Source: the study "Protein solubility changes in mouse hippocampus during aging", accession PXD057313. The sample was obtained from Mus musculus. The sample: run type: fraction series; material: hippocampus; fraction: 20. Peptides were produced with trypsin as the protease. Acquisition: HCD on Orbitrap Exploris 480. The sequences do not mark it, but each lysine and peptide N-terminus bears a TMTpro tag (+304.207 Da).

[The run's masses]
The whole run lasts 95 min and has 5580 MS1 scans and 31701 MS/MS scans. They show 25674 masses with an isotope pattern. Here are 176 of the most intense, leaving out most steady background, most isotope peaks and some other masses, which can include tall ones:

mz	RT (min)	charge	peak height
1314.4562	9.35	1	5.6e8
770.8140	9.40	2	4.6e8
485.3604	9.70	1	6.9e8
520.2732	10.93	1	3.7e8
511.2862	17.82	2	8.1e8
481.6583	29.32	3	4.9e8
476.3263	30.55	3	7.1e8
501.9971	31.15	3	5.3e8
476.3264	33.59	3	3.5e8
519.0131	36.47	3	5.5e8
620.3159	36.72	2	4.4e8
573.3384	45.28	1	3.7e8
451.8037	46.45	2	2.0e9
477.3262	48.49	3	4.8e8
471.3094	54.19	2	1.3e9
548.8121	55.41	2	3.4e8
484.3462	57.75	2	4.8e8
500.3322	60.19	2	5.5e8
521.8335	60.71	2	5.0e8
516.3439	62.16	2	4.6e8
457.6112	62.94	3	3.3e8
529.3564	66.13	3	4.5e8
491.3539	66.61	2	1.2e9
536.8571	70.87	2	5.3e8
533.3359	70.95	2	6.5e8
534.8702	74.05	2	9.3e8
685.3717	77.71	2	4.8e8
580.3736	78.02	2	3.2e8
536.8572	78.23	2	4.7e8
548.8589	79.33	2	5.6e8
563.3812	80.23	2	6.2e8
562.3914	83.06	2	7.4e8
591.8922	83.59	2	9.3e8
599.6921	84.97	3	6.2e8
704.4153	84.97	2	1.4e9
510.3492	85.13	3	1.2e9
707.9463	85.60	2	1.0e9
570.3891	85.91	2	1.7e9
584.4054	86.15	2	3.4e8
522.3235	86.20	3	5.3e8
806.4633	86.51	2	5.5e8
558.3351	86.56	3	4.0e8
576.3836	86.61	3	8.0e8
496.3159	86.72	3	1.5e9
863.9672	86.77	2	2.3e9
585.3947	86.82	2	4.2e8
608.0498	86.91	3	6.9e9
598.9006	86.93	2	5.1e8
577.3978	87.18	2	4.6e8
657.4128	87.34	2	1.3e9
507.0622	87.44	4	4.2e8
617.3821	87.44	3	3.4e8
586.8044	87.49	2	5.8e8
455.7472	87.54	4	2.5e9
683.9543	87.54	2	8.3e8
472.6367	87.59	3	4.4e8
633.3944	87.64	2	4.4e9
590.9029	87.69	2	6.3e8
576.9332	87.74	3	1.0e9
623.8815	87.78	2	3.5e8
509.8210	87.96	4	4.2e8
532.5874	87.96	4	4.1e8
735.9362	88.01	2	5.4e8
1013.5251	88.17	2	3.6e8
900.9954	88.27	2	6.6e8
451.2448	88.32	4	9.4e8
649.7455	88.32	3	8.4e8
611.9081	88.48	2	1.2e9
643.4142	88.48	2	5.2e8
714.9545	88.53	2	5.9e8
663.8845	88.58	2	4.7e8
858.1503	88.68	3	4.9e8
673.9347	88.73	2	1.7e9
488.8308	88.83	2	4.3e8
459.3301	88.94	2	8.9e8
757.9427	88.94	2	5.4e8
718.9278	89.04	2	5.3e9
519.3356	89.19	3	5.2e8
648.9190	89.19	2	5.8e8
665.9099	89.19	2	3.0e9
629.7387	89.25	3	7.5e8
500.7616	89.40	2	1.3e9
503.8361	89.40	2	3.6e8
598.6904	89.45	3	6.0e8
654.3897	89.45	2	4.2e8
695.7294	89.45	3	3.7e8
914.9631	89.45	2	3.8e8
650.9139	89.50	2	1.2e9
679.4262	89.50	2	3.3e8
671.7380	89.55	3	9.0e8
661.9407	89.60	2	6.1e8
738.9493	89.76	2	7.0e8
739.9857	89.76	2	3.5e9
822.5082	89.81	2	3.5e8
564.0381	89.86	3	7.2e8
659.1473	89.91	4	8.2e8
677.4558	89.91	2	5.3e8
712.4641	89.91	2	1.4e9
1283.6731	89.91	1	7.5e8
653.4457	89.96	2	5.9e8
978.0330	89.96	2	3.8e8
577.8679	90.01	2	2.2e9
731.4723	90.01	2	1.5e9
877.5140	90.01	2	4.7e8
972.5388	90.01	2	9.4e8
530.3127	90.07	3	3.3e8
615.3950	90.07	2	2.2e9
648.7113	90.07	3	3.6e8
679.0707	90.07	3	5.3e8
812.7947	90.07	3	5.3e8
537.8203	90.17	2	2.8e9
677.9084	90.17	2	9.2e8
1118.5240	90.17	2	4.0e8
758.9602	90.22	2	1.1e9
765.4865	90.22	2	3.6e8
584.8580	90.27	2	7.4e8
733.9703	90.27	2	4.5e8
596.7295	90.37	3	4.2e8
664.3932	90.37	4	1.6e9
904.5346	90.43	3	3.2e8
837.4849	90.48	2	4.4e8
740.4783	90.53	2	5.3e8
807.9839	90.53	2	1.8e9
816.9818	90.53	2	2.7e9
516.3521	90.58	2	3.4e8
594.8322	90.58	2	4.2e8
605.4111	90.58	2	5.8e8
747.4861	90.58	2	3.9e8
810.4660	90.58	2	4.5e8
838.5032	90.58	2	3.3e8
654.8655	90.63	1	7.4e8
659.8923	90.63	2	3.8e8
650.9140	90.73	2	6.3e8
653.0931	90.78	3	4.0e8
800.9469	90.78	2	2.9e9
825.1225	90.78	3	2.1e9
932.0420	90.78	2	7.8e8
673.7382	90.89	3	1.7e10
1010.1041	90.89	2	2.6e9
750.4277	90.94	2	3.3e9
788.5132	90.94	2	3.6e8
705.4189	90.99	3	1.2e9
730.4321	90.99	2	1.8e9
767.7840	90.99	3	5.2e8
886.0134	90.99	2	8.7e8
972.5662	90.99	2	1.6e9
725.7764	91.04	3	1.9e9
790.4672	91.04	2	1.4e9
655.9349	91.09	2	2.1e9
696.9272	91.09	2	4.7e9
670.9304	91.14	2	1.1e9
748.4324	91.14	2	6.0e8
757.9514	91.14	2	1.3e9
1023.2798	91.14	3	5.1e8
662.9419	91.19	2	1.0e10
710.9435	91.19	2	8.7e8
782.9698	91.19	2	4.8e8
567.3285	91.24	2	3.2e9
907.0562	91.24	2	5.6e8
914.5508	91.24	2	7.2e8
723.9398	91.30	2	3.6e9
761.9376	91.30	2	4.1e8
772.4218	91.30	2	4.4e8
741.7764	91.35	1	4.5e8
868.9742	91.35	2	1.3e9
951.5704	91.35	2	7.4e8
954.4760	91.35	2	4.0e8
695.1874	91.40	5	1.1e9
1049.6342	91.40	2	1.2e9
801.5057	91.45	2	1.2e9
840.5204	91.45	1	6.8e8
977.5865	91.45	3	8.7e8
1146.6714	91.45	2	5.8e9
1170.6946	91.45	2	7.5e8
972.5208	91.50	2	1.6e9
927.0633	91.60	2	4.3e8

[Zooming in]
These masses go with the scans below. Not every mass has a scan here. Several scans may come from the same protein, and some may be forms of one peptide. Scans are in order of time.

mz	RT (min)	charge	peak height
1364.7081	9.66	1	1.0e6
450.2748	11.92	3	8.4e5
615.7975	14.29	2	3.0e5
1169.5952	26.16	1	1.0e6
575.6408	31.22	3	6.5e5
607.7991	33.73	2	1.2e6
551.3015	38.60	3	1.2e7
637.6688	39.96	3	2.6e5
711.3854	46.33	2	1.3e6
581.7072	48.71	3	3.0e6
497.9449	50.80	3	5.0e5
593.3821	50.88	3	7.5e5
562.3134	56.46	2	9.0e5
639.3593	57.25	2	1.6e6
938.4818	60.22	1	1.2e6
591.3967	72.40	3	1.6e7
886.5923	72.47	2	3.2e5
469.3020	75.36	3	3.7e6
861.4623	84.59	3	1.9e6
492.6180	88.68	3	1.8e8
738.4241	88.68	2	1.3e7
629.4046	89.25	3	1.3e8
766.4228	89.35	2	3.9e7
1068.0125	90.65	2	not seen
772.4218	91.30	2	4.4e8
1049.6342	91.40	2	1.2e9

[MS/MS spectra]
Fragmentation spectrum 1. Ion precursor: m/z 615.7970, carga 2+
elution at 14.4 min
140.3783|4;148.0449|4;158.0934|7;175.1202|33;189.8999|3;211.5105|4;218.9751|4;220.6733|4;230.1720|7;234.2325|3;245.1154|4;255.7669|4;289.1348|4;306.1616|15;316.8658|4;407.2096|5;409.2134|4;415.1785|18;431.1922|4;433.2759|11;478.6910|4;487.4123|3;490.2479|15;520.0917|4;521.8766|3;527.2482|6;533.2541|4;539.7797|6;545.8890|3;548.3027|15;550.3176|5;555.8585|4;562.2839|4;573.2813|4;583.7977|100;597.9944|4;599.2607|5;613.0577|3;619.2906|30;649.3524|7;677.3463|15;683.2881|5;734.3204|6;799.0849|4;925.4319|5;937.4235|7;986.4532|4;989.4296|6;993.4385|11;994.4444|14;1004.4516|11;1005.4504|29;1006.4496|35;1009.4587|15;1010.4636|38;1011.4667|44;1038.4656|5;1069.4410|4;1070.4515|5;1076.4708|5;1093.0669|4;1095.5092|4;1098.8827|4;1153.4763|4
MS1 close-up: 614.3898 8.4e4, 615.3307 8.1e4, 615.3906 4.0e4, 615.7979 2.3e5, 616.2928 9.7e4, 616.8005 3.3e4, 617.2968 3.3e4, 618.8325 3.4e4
Best candidate: QDEM(ox)TMR (very strong)
Source protein: L-fucose kinase (Fcsk, Q7TMC8)
Explained peaks: 175.12 y1, 306.16 y2, 407.21 y3, 683.29 y5, 433.28 b1, 548.30 b2, 677.35 b3, 925.43 b5, 158.09 y1-NH3, 289.13 y2-NH3, 490.25 y4-CH4SO, 619.29 y5-CH4SO, 734.32 y6-CH4SO, 1038.47 b6-H2O, 649.35 a3, 583.80 prec-CH4SO²⁺

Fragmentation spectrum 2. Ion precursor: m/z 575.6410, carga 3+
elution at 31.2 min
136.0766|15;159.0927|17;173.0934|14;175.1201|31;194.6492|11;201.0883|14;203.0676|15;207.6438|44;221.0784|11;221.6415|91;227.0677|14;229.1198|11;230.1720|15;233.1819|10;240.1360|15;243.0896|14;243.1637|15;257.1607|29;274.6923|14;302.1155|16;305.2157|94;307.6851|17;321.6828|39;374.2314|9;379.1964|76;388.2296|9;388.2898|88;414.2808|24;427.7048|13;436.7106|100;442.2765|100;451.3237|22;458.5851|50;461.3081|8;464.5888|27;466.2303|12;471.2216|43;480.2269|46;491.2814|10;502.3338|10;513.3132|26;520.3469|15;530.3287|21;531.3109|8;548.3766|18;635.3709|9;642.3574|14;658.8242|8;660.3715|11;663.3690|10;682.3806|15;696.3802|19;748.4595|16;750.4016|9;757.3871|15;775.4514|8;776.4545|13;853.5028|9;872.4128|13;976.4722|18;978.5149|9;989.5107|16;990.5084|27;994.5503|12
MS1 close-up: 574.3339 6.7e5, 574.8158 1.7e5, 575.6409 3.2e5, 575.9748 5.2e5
Best candidate: HAEDDSKIDS (very strong)
Source protein: Zinc finger protein 106 (Znf106, O88466)
Explained peaks: 221.08 y2, 853.50 y5, 442.28 b1, 221.64 b1²⁺, 513.31 b2, 257.16 b2²⁺, 642.36 b3, 321.68 b3²⁺, 757.39 b4, 379.20 b4²⁺, 872.41 b5, 436.71 b5²⁺, 480.23 b6²⁺, 696.38 b7²⁺, 203.07 y2-H2O, 748.46 y4-H2O, 427.70 b5-H2O²⁺, 471.22 b6-H2O²⁺, 414.28 a1, 173.09 internal-AE-CO, 201.09 internal-AE, 229.12 internal-ID, 502.33 internal-SK-H2O, 520.35 internal-SK, 635.37 internal-DSK, 750.40 internal-DDSK, 305.22 tag ion

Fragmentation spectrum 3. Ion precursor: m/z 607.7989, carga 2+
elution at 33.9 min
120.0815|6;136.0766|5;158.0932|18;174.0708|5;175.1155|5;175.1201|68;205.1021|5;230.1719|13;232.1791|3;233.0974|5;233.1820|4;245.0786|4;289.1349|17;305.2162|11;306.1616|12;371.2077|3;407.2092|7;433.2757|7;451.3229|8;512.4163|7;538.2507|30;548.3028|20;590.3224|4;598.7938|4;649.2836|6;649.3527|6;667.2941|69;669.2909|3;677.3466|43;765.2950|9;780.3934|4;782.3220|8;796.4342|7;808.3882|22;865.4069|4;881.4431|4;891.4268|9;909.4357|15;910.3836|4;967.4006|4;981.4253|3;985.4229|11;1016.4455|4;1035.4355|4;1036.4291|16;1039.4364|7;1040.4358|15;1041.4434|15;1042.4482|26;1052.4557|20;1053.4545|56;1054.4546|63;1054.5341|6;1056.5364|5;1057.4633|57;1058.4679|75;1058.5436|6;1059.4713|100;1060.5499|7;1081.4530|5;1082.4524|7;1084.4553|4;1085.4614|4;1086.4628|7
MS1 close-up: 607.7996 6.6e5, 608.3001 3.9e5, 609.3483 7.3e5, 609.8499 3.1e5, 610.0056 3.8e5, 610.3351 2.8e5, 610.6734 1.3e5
Compared with scan 1, this peptide measures about 16.00 Da lighter. Recurring here: scan 1's b1, b2, b3, y1, y2 and y3. Shifted by that mass: that scan's b5 to 909.44, y5 to 667.29.
Best candidate: QDEMTMR (very strong)
Source protein: L-fucose kinase (Fcsk, Q7TMC8)
Explained peaks: 175.12 y1, 306.16 y2, 407.21 y3, 538.25 y4, 667.29 y5, 782.32 y6, 433.28 b1, 548.30 b2, 677.35 b3, 808.39 b4, 909.44 b5, 158.09 y1-NH3, 289.13 y2-NH3, 649.28 y5-H2O, 765.30 y6-NH3, 891.43 b5-H2O, 649.35 a3, 780.39 a4, 881.44 a5, 598.79 prec-H2O²⁺, 305.22 tag ion

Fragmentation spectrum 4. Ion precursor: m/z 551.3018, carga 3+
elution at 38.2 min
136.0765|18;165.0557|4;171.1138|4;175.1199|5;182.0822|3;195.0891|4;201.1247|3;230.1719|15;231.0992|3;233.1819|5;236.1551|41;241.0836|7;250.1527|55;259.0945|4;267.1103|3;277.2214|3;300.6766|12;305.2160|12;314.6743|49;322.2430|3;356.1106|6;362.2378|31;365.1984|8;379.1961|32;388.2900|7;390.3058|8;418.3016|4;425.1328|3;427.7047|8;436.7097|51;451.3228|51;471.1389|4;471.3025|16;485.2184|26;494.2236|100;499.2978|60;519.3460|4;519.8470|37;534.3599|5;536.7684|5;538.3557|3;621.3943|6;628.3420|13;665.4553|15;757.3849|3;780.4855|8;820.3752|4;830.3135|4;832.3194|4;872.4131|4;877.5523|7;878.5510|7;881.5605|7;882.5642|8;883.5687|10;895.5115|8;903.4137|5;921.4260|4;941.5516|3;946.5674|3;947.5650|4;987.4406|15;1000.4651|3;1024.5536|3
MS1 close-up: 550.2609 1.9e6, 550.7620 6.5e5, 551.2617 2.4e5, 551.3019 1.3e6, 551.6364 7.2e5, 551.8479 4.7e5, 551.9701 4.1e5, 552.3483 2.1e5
Best candidate: GHEEDDITK (very strong)
Source protein: Wolframin (Wfs1, P56695)
Explained peaks: 451.32 y1, 665.46 y3, 780.49 y4, 895.51 y5, 1024.55 y6, 362.24 b1, 499.30 b2, 250.15 b2²⁺, 628.34 b3, 314.67 b3²⁺, 757.38 b4, 379.20 b4²⁺, 872.41 b5, 436.71 b5²⁺, 987.44 b6, 494.22 b6²⁺, 534.36 y2-H2O, 427.70 b5-H2O²⁺, 485.22 b6-H2O²⁺, 471.30 a2, 231.10 internal-EE-CO, 241.08 internal-EE-H2O, 259.09 internal-EE, 267.11 internal-HE, 305.22 tag ion

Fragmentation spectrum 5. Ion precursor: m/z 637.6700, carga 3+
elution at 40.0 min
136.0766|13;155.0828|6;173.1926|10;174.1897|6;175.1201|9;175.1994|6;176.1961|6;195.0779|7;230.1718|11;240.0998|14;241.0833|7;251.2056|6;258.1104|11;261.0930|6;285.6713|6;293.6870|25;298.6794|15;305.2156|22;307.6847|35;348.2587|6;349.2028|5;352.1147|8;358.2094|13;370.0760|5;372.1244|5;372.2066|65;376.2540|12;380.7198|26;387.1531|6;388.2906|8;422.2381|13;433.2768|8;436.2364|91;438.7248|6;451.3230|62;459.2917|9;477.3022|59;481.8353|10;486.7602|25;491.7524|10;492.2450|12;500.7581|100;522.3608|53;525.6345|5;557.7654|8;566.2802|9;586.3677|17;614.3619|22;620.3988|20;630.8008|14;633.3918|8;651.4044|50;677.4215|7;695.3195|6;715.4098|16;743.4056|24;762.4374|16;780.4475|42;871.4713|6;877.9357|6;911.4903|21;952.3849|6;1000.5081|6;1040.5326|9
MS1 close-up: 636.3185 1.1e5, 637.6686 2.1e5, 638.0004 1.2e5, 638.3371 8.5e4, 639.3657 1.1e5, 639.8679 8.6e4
Best candidate: ATHEQEMEEAK (very strong)
Source protein: Ecto-NOX disulfide-thiol exchanger 1 (Enox1, Q8BHR2)
Explained peaks: 451.32 y1, 522.36 y2, 651.40 y3, 780.45 y4, 911.49 y5, 1040.53 y6, 376.25 b1, 477.30 b2, 614.36 b3, 307.68 b3²⁺, 743.41 b4, 372.21 b4²⁺, 871.47 b5, 436.24 b5²⁺, 1000.51 b6, 500.76 b6²⁺, 566.28 b7²⁺, 630.80 b8²⁺, 695.32 b9²⁺, 633.39 y3-H2O, 762.44 y4-H2O, 459.29 b2-H2O, 298.68 b3-H2O²⁺, 491.75 b6-H2O²⁺, 492.25 b6-NH3²⁺, 557.77 b7-NH3²⁺, 348.26 a1, 586.37 a3, 715.41 a4, 240.10 internal-EQ-H2O, 258.11 internal-EQ, 261.09 internal-EM, 387.15 internal-EQE, 305.22 tag ion

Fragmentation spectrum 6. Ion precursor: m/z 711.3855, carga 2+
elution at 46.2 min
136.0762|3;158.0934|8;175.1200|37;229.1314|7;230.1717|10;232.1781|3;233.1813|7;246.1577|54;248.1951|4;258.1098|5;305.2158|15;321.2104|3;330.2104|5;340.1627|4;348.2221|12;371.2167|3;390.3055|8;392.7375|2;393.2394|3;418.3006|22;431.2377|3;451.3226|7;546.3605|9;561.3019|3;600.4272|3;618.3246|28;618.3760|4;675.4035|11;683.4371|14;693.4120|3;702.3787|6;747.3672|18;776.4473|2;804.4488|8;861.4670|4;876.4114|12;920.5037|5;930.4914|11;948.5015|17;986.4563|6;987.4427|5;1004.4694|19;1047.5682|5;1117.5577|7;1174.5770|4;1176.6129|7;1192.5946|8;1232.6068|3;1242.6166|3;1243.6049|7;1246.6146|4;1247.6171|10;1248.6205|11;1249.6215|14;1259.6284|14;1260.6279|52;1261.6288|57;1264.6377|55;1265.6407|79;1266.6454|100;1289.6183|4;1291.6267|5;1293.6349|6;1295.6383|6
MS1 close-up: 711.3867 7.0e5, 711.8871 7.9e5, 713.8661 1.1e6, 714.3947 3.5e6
Best candidate: LQEEGSVEAR (very strong)
Source protein: Coiled-coil domain-containing protein 124 (Ccdc124, Q9D8X2)
Explained peaks: 175.12 y1, 246.16 y2, 561.30 y5, 618.32 y6, 747.37 y7, 876.41 y8, 1004.47 y9, 418.30 b1, 546.36 b2, 675.40 b3, 804.45 b4, 861.47 b5, 948.50 b6, 1047.57 b7, 1176.61 b8, 158.09 y1-NH3, 229.13 y2-NH3, 986.46 y9-H2O, 987.44 y9-NH3, 930.49 b6-H2O, 390.31 a1, 776.45 a4, 920.50 a6, 702.38 prec-H2O²⁺, 305.22 tag ion

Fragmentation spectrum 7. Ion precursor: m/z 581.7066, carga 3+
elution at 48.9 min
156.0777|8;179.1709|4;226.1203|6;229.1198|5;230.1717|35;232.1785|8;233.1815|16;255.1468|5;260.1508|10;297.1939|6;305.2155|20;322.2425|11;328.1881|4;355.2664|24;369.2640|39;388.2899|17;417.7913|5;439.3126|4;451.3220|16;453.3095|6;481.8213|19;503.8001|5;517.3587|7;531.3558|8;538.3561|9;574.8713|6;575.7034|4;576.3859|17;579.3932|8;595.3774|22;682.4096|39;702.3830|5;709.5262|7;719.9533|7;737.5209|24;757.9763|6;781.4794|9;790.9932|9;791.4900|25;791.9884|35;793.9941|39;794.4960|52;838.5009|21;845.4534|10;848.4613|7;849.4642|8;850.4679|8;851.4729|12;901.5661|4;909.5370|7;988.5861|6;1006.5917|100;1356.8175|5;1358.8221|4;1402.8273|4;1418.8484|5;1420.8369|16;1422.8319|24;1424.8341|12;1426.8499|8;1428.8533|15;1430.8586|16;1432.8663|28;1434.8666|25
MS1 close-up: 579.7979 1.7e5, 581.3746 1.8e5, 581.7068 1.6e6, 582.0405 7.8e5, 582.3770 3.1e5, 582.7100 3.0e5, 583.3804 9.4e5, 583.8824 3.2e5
Best candidate: KPAGVSGSK (very strong)
Source protein: Testis-expressed protein 2 (Tex2, Q6ZPJ0)
Explained peaks: 451.32 y1, 538.36 y2, 595.38 y3, 682.41 y4, 781.48 y5, 838.50 y6, 909.54 y7, 1006.59 y8, 503.80 y8²⁺, 737.52 b1, 369.26 b1²⁺, 417.79 b2²⁺, 453.31 b3²⁺, 481.82 b4²⁺, 531.36 b5²⁺, 574.87 b6²⁺, 988.59 y8-H2O, 709.53 a1, 575.70 prec-H2O³⁺, 226.12 internal-PAG, 305.22 tag ion

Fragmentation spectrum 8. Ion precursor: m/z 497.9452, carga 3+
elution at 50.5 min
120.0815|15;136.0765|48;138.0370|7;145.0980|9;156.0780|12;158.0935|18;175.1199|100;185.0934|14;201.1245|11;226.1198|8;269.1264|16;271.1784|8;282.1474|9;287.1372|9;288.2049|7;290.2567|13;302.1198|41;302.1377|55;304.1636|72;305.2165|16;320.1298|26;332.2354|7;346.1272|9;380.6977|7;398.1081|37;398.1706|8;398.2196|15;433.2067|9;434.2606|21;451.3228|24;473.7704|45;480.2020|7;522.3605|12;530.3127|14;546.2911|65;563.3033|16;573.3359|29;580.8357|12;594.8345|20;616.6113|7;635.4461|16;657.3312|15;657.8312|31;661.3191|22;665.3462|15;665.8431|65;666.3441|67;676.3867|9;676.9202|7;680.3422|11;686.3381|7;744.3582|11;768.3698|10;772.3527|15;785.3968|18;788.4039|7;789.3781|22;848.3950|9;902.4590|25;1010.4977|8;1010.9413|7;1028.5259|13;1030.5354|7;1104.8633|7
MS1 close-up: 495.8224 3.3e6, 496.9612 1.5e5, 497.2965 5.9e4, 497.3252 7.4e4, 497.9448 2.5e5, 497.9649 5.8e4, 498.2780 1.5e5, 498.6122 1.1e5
Best candidate: ERLQDLEER (very strong)
Source protein: Pre-mRNA-splicing factor ATP-dependent RNA helicase DHX16 (Dhx16, Q921Y1)
Explained peaks: 175.12 y1, 304.16 y2, 433.21 y3, 546.29 y4, 661.32 y5, 789.38 y6, 902.46 y7, 434.26 b1, 473.77 b5²⁺, 530.31 b6²⁺, 594.83 b7²⁺, 158.09 y1-NH3, 287.14 y2-NH3, 772.35 y6-NH3, 573.34 b2-NH3, 305.22 tag ion

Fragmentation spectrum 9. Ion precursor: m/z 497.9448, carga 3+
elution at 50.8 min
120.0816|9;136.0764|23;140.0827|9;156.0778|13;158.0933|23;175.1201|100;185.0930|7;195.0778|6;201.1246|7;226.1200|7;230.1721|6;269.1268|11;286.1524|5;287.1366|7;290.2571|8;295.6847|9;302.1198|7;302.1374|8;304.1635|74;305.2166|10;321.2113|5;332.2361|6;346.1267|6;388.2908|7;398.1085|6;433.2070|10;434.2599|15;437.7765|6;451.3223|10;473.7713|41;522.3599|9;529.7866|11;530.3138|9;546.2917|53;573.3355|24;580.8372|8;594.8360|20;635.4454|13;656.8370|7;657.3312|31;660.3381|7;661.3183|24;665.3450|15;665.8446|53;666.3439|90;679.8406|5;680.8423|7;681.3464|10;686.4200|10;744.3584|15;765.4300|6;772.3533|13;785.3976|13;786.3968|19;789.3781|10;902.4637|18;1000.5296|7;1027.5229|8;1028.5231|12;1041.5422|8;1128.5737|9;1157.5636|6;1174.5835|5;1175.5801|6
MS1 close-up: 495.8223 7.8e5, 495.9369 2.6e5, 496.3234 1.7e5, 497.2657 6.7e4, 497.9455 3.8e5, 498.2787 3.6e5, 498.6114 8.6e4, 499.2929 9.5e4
The same precursor as scan 8 and at about the same time. Shared peaks include that scan's b7²⁺, y1, y2, y3, y4, y5, y6 and y7.
Best candidate: ERLQDLEER (very strong)
Source protein: Pre-mRNA-splicing factor ATP-dependent RNA helicase DHX16 (Dhx16, Q921Y1)
Explained peaks: 175.12 y1, 304.16 y2, 433.21 y3, 546.29 y4, 661.32 y5, 789.38 y6, 902.46 y7, 529.79 y8²⁺, 434.26 b1, 295.68 b2²⁺, 473.77 b5²⁺, 530.31 b6²⁺, 594.84 b7²⁺, 158.09 y1-NH3, 286.15 y2-H2O, 287.14 y2-NH3, 772.35 y6-NH3, 1041.54 y8-NH3, 573.34 b2-NH3, 686.42 b3-NH3, 305.22 tag ion

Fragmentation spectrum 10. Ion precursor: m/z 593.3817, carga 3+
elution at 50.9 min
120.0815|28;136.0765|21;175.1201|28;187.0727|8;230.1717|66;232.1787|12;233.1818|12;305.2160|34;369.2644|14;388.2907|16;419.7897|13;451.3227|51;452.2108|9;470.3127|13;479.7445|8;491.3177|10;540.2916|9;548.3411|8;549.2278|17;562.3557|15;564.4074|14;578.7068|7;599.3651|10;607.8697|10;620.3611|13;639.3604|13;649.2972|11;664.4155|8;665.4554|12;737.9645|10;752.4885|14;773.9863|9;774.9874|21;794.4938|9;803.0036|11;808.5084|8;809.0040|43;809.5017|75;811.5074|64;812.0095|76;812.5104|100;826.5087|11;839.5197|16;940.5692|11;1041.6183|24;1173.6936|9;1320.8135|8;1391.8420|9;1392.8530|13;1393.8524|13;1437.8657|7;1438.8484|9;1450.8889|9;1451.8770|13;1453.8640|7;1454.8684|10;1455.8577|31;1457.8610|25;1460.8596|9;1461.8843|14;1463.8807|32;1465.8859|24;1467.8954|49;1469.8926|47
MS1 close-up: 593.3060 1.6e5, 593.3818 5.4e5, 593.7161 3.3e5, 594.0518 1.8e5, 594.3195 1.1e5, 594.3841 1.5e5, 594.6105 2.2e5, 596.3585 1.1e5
Best candidate: KTTSSTLK (very strong)
Source protein: Phosphatidylinositol 4-phosphate 5-kinase type-1 gamma (Pip5k1c, O70161)
Explained peaks: 451.32 y1, 564.41 y2, 665.46 y3, 752.49 y4, 839.52 y5, 940.57 y6, 1041.62 y7, 369.26 b1²⁺, 419.79 b2²⁺, 470.31 b3²⁺, 607.87 b6²⁺, 664.42 b7²⁺, 548.34 b5-H2O²⁺, 305.22 tag ion

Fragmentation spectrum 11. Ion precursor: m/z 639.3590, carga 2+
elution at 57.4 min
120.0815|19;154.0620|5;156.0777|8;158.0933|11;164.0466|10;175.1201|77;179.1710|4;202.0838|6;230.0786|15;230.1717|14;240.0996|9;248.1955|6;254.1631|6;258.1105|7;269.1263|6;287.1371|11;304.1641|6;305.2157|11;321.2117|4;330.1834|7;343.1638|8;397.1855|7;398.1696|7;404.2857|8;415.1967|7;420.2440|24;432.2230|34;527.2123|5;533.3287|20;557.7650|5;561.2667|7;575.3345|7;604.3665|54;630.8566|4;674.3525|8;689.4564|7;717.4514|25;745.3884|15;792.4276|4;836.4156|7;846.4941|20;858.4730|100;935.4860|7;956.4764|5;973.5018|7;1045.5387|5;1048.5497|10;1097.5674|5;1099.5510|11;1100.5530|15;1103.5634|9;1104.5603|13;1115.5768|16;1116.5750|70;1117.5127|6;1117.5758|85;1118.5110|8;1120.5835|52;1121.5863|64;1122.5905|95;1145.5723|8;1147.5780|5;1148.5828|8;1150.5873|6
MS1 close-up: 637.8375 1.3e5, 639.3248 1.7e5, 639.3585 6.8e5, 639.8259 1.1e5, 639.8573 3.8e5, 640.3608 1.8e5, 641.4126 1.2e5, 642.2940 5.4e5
Best candidate: DIAIEQER (very strong)
Source protein: Protein-tyrosine kinase 2-beta (Ptk2b, Q9QVP9)
Explained peaks: 175.12 y1, 304.16 y2, 432.22 y3, 561.27 y4, 674.35 y5, 745.39 y6, 858.47 y7, 420.24 b1, 533.33 b2, 604.37 b3, 717.45 b4, 846.49 b5, 158.09 y1-NH3, 287.14 y2-NH3, 415.20 y3-NH3, 689.46 a4, 305.22 tag ion

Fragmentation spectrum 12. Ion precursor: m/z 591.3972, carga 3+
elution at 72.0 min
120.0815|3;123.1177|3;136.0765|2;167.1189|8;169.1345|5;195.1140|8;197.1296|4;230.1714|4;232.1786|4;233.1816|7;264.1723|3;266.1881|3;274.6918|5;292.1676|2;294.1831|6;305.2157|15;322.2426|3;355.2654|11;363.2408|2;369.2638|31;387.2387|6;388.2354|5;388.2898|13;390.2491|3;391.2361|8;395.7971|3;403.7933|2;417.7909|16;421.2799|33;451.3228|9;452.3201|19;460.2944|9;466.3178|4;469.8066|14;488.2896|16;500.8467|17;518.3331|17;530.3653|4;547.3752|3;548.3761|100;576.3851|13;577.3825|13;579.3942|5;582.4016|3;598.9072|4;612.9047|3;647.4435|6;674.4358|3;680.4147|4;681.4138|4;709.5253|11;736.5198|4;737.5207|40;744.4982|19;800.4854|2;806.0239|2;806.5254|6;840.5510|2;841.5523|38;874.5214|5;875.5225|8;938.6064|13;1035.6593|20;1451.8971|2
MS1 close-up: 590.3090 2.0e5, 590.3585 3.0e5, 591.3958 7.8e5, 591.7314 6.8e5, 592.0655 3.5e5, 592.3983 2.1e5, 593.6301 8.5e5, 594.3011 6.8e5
Best candidate: KPPPPVPK (very strong)
Source protein: Disks large-associated protein 4 (Dlgap4, B1AZP2)
Explained peaks: 451.32 y1, 548.38 y2, 274.69 y2²⁺, 647.44 y3, 744.50 y4, 841.55 y5, 421.28 y5²⁺, 938.61 y6, 469.81 y6²⁺, 1035.66 y7, 518.33 y7²⁺, 737.52 b1, 369.26 b1²⁺, 417.79 b2²⁺, 466.32 b3²⁺, 612.90 b6²⁺, 530.37 y2-H2O, 709.53 a1, 167.12 internal-PP-CO, 169.13 internal-PV-CO, 195.11 internal-PP, 197.13 internal-PV, 292.17 internal-PPP, 294.18 internal-PPV, 391.24 internal-PPPV, 488.29 internal-PPPPV, 305.22 tag ion

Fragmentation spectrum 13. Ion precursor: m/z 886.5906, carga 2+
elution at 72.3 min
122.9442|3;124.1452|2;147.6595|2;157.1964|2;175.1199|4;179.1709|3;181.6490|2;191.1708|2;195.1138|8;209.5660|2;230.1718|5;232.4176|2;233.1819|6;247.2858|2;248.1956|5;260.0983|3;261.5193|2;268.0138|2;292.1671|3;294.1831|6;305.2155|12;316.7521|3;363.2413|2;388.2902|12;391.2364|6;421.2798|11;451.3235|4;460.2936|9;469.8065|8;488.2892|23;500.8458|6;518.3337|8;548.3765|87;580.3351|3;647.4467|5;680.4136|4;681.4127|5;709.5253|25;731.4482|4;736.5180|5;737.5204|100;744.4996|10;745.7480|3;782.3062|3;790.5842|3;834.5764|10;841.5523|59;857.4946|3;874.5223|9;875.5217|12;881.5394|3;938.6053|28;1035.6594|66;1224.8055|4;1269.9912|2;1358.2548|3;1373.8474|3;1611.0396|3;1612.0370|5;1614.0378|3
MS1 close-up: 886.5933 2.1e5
The same neutral mass as scan 12, at another charge and at about the same time. The peaks in common include scan 12's y3, y4, y5, y5²⁺, y6, y6²⁺, y7 and y7²⁺.
Best candidate: KPPPPVPK (very strong)
Source protein: Disks large-associated protein 4 (Dlgap4, B1AZP2)
Explained peaks: 451.32 y1, 548.38 y2, 647.45 y3, 744.50 y4, 841.55 y5, 421.28 y5²⁺, 938.61 y6, 469.81 y6²⁺, 1035.66 y7, 518.33 y7²⁺, 737.52 b1, 834.58 b2, 1224.81 b6, 709.53 a1, 195.11 internal-PP, 292.17 internal-PPP, 294.18 internal-PPV, 391.24 internal-PPPV, 488.29 internal-PPPPV, 305.22 tag ion

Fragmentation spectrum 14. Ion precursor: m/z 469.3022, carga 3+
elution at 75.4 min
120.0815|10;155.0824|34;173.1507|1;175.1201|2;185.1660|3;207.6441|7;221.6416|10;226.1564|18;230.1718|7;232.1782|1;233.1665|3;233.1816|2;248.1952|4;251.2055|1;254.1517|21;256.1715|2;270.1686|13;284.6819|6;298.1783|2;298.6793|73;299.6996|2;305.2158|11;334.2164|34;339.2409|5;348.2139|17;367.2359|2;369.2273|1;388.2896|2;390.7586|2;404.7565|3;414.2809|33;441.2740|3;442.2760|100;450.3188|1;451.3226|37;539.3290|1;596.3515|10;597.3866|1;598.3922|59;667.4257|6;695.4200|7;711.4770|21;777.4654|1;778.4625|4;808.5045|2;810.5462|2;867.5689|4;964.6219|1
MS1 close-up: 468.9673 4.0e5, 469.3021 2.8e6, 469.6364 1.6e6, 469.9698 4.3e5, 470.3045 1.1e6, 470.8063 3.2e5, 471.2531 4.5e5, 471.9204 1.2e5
Best candidate: HPGVIFK (very strong)
Source protein: Zinc finger FYVE domain-containing protein 1 (Zfyve1, Q810J8)
Explained peaks: 451.32 y1, 598.39 y2, 299.70 y2²⁺, 711.48 y3, 810.55 y4, 867.57 y5, 964.62 y6, 442.28 b1, 221.64 b1²⁺, 539.33 b2, 270.17 b2²⁺, 596.35 b3, 298.68 b3²⁺, 695.42 b4, 348.21 b4²⁺, 808.50 b5, 404.76 b5²⁺, 414.28 a1, 667.43 a4, 155.08 internal-PG, 254.15 internal-PGV, 367.24 internal-PGVI, 120.08 Imm-F, 305.22 tag ion

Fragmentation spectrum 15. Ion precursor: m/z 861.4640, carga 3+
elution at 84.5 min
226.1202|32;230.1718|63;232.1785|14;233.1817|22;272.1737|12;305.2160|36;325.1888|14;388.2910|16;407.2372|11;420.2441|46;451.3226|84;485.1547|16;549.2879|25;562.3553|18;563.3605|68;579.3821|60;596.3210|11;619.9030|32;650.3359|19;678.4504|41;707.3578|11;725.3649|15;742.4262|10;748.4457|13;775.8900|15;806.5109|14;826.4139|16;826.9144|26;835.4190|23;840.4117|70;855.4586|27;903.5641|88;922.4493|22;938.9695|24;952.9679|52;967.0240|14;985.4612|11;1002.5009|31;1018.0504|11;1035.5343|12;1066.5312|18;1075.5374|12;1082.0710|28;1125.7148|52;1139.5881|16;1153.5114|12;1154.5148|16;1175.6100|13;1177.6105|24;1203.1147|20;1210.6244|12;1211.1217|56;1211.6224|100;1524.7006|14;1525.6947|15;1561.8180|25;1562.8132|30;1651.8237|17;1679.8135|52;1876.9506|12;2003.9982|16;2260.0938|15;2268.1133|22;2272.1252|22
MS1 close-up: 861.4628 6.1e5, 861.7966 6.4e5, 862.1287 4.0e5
Best candidate: DETGQSLREETEPQVQK (very strong)
Source protein: tRNA (guanine(6)-N(2))-methyltransferase THUMP3 (Thumpd3, P97770)
Explained peaks: 451.32 y1, 579.38 y2, 678.45 y3, 806.51 y4, 903.56 y5, 967.02 y14²⁺, 1082.07 y16²⁺, 420.24 b1, 549.29 b2, 650.34 b3, 707.36 b4, 835.42 b5, 922.45 b6, 1035.53 b7, 596.32 b8²⁺, 725.36 b10²⁺, 775.89 b11²⁺, 1679.81 b12, 840.41 b12²⁺, 952.97 b14²⁺, 2004.00 b15, 1002.50 b15²⁺, 1066.53 b16²⁺, 562.36 y2-NH3, 1651.82 a12, 855.46 prec-H2O³⁺, 226.12 internal-PQ, 325.19 internal-PQV, 305.22 tag ion

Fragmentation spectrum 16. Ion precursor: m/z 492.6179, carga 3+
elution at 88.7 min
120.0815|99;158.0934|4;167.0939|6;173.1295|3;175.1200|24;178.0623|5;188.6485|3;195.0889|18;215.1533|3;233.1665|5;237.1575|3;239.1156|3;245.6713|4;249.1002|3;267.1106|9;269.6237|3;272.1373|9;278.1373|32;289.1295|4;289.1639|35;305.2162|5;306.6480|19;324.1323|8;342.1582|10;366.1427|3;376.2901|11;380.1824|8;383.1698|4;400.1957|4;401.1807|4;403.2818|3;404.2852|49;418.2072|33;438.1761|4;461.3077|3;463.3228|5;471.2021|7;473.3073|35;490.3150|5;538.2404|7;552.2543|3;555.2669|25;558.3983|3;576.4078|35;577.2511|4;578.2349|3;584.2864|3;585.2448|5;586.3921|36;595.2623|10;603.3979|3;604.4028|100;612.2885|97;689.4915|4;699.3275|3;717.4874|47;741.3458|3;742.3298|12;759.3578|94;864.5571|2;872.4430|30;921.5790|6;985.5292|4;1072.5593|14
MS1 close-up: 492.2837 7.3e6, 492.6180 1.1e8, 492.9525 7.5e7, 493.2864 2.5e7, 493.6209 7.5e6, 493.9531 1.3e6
Best candidate: VSILFGHENR (very strong)
Source protein: Guanine nucleotide-binding protein subunit beta-5 (Gnb5, P62881)
Explained peaks: 175.12 y1, 289.16 y2, 418.21 y3, 555.27 y4, 278.14 y4²⁺, 612.29 y5, 306.65 y5²⁺, 759.36 y6, 380.18 y6²⁺, 872.44 y7, 985.53 y8, 1072.56 y9, 404.29 b1, 604.40 b3, 717.49 b4, 864.56 b5, 921.58 b6, 158.09 y1-NH3, 272.14 y2-NH3, 400.20 y3-H2O, 401.18 y3-NH3, 538.24 y4-NH3, 269.62 y4-NH3²⁺, 595.26 y5-NH3, 741.35 y6-H2O, 742.33 y6-NH3, 473.31 b2-H2O, 586.39 b3-H2O, 376.29 a1, 463.32 a2, 576.41 a3, 689.49 a4, 167.09 internal-GH-CO, 195.09 internal-GH, 239.12 internal-HE-CO, 249.10 internal-HE-H2O, 267.11 internal-HE, 324.13 internal-GHE, 342.16 internal-FGH, 438.18 internal-GHEN, 471.20 internal-FGHE, 120.08 Imm-F, 305.22 tag ion

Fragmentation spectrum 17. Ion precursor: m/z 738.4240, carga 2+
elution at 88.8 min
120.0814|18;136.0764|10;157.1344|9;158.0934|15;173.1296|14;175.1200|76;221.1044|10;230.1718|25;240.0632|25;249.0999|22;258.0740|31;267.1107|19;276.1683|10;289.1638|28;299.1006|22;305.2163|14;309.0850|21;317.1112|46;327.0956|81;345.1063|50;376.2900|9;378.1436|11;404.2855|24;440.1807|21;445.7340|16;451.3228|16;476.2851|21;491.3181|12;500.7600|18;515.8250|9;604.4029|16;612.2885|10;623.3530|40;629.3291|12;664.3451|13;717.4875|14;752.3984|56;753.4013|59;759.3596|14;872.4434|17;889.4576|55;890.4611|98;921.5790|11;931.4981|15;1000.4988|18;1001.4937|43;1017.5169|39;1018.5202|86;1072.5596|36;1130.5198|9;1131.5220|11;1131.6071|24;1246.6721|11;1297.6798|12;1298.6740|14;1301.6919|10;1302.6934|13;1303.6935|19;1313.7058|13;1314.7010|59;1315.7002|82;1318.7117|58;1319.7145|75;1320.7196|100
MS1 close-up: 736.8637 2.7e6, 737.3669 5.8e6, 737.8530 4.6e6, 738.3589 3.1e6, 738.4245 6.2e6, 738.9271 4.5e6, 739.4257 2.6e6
The same neutral mass as scan 16, in a different charge state and at about the same time. Recurring here: scan 16's b4, b6, y1, y2, y5, y6, y7 and y9.
Best candidate: VSILFGHENR (very strong)
Source protein: Guanine nucleotide-binding protein subunit beta-5 (Gnb5, P62881)
Explained peaks: 175.12 y1, 289.16 y2, 612.29 y5, 759.36 y6, 872.44 y7, 1072.56 y9, 404.29 b1, 491.32 b2, 604.40 b3, 717.49 b4, 921.58 b6, 158.09 y1-NH3, 376.29 a1, 120.08 Imm-F, 305.22 tag ion

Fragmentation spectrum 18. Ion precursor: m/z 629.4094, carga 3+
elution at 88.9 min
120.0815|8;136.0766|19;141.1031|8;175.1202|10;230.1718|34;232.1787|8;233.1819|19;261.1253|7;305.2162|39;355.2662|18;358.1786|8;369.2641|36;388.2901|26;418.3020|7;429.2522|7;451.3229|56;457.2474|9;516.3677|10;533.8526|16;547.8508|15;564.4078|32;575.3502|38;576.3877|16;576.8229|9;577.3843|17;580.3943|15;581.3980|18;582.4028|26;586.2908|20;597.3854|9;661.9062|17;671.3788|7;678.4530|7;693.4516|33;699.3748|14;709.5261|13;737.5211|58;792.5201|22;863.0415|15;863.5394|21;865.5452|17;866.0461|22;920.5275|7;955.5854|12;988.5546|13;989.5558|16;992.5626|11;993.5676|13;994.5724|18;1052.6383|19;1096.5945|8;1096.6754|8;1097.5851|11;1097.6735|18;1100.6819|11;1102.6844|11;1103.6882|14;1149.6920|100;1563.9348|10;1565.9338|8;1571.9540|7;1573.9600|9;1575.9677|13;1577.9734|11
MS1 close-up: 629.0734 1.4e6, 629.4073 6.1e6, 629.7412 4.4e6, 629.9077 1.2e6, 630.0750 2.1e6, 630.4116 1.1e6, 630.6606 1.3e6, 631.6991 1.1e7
Best candidate: KPPYVELK (very strong)
Source protein: Testis-expressed protein 2 (Tex2, Q6ZPJ0)
Explained peaks: 451.32 y1, 564.41 y2, 693.45 y3, 792.52 y4, 955.59 y5, 1052.64 y6, 1149.69 y7, 575.35 y7²⁺, 737.52 b1, 369.26 b1²⁺, 547.85 b4²⁺, 597.39 b5²⁺, 661.91 b6²⁺, 709.53 a1, 261.13 internal-PY, 358.18 internal-PPY, 457.25 internal-PPYV, 586.29 internal-PPYVE, 699.37 internal-PPYVEL, 136.08 Imm-Y, 305.22 tag ion

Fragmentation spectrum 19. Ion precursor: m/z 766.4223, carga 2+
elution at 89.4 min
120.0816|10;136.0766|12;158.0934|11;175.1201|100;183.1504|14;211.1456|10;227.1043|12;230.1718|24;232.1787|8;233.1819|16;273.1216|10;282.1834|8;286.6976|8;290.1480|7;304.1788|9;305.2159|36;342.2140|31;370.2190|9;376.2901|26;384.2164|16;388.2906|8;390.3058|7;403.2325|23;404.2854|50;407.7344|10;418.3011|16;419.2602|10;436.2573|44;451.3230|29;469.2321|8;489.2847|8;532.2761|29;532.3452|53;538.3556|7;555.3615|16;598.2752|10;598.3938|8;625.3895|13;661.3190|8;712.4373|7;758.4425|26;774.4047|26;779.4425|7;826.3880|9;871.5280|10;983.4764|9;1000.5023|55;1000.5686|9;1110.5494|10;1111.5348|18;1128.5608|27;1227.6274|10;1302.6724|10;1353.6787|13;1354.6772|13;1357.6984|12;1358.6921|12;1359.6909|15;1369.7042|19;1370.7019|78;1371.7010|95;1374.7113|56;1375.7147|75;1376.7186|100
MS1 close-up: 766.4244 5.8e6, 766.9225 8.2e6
Best candidate: VQPEIEELDR (very strong)
Source protein: Synaptotagmin-5 (Syt5, Q9R0N5)
Explained peaks: 175.12 y1, 290.15 y2, 403.23 y3, 532.28 y4, 661.32 y5, 774.40 y6, 1000.50 y8, 1128.56 y9, 404.29 b1, 532.35 b2, 758.44 b4, 871.53 b5, 1000.57 b6, 158.09 y1-NH3, 273.12 y2-NH3, 983.48 y8-NH3, 1110.55 y9-H2O, 1111.53 y9-NH3, 376.29 a1, 469.23 internal-PEIE, 598.28 internal-PEIEE, 305.22 tag ion

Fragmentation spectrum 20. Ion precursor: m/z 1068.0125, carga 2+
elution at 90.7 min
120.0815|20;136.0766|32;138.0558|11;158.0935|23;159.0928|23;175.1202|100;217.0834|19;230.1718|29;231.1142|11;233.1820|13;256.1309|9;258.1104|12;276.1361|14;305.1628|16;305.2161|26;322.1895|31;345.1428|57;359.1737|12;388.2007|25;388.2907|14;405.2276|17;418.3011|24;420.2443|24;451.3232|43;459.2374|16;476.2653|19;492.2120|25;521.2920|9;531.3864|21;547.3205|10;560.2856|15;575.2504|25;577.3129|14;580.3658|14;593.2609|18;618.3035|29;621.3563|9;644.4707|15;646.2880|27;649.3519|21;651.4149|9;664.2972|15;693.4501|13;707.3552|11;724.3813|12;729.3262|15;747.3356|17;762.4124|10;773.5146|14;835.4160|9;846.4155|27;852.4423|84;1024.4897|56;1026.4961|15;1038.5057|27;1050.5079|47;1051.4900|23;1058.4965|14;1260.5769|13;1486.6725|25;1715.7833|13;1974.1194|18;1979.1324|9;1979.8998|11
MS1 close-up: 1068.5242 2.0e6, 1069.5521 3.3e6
Best candidate: DTQPEAMPDLDEQWR (very strong)
Source protein: Ubiquitin carboxyl-terminal hydrolase 11 (Usp11, Q99K46)
Explained peaks: 175.12 y1, 618.30 y4, 846.42 y6, 1058.50 y8, 1260.58 y10, 1486.67 y12, 1715.78 y14, 420.24 b1, 521.29 b2, 649.35 b3, 158.09 y1-NH3, 621.36 a3, 159.09 Imm-W, 305.22 tag ion

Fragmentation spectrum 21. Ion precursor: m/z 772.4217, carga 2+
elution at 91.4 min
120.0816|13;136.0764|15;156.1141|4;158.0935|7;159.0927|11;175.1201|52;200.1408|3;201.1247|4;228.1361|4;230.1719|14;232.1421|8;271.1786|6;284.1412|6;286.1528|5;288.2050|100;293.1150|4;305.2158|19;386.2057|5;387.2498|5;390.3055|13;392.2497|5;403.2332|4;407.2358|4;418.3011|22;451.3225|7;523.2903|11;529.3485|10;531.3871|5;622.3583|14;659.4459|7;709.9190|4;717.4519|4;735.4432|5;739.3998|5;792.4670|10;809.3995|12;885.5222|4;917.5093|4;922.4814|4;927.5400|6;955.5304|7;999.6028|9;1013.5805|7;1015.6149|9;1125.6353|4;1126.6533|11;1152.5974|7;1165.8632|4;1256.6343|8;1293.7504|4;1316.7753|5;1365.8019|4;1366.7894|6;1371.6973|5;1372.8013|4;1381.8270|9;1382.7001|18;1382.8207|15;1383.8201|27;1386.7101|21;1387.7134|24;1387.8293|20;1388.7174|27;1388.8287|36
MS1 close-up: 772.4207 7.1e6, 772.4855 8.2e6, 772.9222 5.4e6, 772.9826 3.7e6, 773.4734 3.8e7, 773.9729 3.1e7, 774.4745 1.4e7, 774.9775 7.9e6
Best candidate: SMVLGYWDIR (very strong)
Source protein: Glutathione S-transferase Mu 5 (Gstm5, P48774)
Explained peaks: 175.12 y1, 288.21 y2, 403.23 y3, 809.40 y6, 922.48 y7, 1152.60 y9, 392.25 b1, 523.29 b2, 622.36 b3, 735.44 b4, 792.47 b5, 955.53 b6, 1256.63 b8, 158.09 y1-NH3, 271.18 y2-NH3, 386.21 y3-NH3, 927.54 a6, 136.08 Imm-Y, 159.09 Imm-W, 305.22 tag ion

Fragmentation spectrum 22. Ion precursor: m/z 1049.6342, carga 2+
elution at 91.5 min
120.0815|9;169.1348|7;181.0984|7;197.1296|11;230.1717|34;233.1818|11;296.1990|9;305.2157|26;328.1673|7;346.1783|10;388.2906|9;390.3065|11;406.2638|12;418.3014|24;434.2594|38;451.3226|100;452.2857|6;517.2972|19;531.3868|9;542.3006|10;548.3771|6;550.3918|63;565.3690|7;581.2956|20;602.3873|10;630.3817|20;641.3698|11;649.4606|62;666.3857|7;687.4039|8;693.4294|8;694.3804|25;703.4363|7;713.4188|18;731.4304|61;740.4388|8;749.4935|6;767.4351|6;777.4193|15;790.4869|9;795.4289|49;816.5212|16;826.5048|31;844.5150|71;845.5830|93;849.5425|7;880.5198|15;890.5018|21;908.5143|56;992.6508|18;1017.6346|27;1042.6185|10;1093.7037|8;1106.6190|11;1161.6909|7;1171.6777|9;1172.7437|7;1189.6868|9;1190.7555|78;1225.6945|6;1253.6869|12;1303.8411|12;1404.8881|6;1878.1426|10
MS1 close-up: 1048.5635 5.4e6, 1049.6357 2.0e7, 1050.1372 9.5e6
Best candidate: EM(ox)LTLPTFPVVVK (very strong)
Source protein: Synapsin-2 (Syn2, Q64332)
Explained peaks: 451.32 y1, 550.39 y2, 649.46 y3, 845.58 y5, 992.65 y6, 1093.70 y7, 1190.76 y8, 1303.84 y9, 1404.89 y10, 434.26 b1, 581.30 b2, 694.38 b3, 795.43 b4, 908.51 b5, 1106.62 b7, 1253.69 b8, 1172.74 y8-H2O, 517.30 b2-CH4SO, 630.38 b3-CH4SO, 731.43 b4-CH4SO, 777.42 b4-H2O, 844.52 b5-CH4SO, 890.50 b5-H2O, 1042.62 b7-CH4SO, 1189.69 b8-CH4SO, 406.26 a1, 666.39 a3, 767.44 a4, 880.52 a5, 1225.69 a8, 1017.63 prec-CH4SO²⁺, 169.13 internal-PV-CO, 197.13 internal-PV, 296.20 internal-PVV, 328.17 internal-PTF-H2O, 346.18 internal-PTF, 542.30 internal-PTFPV, 641.37 internal-PTFPVV, 120.08 Imm-F, 305.22 tag ion

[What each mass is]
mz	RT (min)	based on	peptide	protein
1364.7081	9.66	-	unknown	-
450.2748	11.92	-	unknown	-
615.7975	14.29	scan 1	QDEM(ox)TMR	Fcsk
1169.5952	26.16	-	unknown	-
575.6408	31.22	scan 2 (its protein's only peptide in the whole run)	HAEDDSKIDS	Znf106 (rests on one peptide)
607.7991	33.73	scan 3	QDEMTMR	Fcsk
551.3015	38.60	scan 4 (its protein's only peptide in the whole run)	GHEEDDITK	Wfs1 (rests on one peptide)
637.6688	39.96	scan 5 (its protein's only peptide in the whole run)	ATHEQEMEEAK	Enox1 (rests on one peptide)
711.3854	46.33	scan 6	LQEEGSVEAR	Ccdc124
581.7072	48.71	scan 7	KPAGVSGSK	Tex2
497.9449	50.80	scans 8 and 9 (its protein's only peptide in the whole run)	ERLQDLEER	Dhx16 (rests on one peptide)
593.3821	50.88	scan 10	KTTSSTLK	Pip5k1c
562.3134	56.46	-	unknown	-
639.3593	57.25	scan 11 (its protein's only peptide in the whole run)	DIAIEQER	Ptk2b (rests on one peptide)
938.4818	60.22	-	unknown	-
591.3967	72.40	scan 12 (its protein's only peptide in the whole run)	KPPPPVPK	Dlgap4 (rests on one peptide)
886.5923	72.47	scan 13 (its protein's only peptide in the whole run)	KPPPPVPK	Dlgap4 (rests on one peptide)
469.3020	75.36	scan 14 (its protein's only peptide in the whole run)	HPGVIFK	Zfyve1 (rests on one peptide)
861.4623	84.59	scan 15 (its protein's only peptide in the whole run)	DETGQSLREETEPQVQK	Thumpd3 (rests on one peptide)
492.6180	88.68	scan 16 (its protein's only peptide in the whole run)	VSILFGHENR	Gnb5 (rests on one peptide)
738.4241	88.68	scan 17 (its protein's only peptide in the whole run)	VSILFGHENR	Gnb5 (rests on one peptide)
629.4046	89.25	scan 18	KPPYVELK	Tex2
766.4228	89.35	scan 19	VQPEIEELDR	Syt5
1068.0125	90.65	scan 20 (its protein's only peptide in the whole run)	DTQPEAMPDLDEQWR	Usp11 (rests on one peptide)
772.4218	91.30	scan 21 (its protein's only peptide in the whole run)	SMVLGYWDIR	Gstm5 (rests on one peptide)
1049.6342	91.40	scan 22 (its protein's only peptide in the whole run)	EM(ox)LTLPTFPVVVK	Syn2 (rests on one peptide)

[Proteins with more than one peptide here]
- Scans 7 and 18: 2 peptides of Testis-expressed protein 2 (Tex2, Q6ZPJ0). These scans cover residues 717-725 and 1053-1060 of its 1128 residues.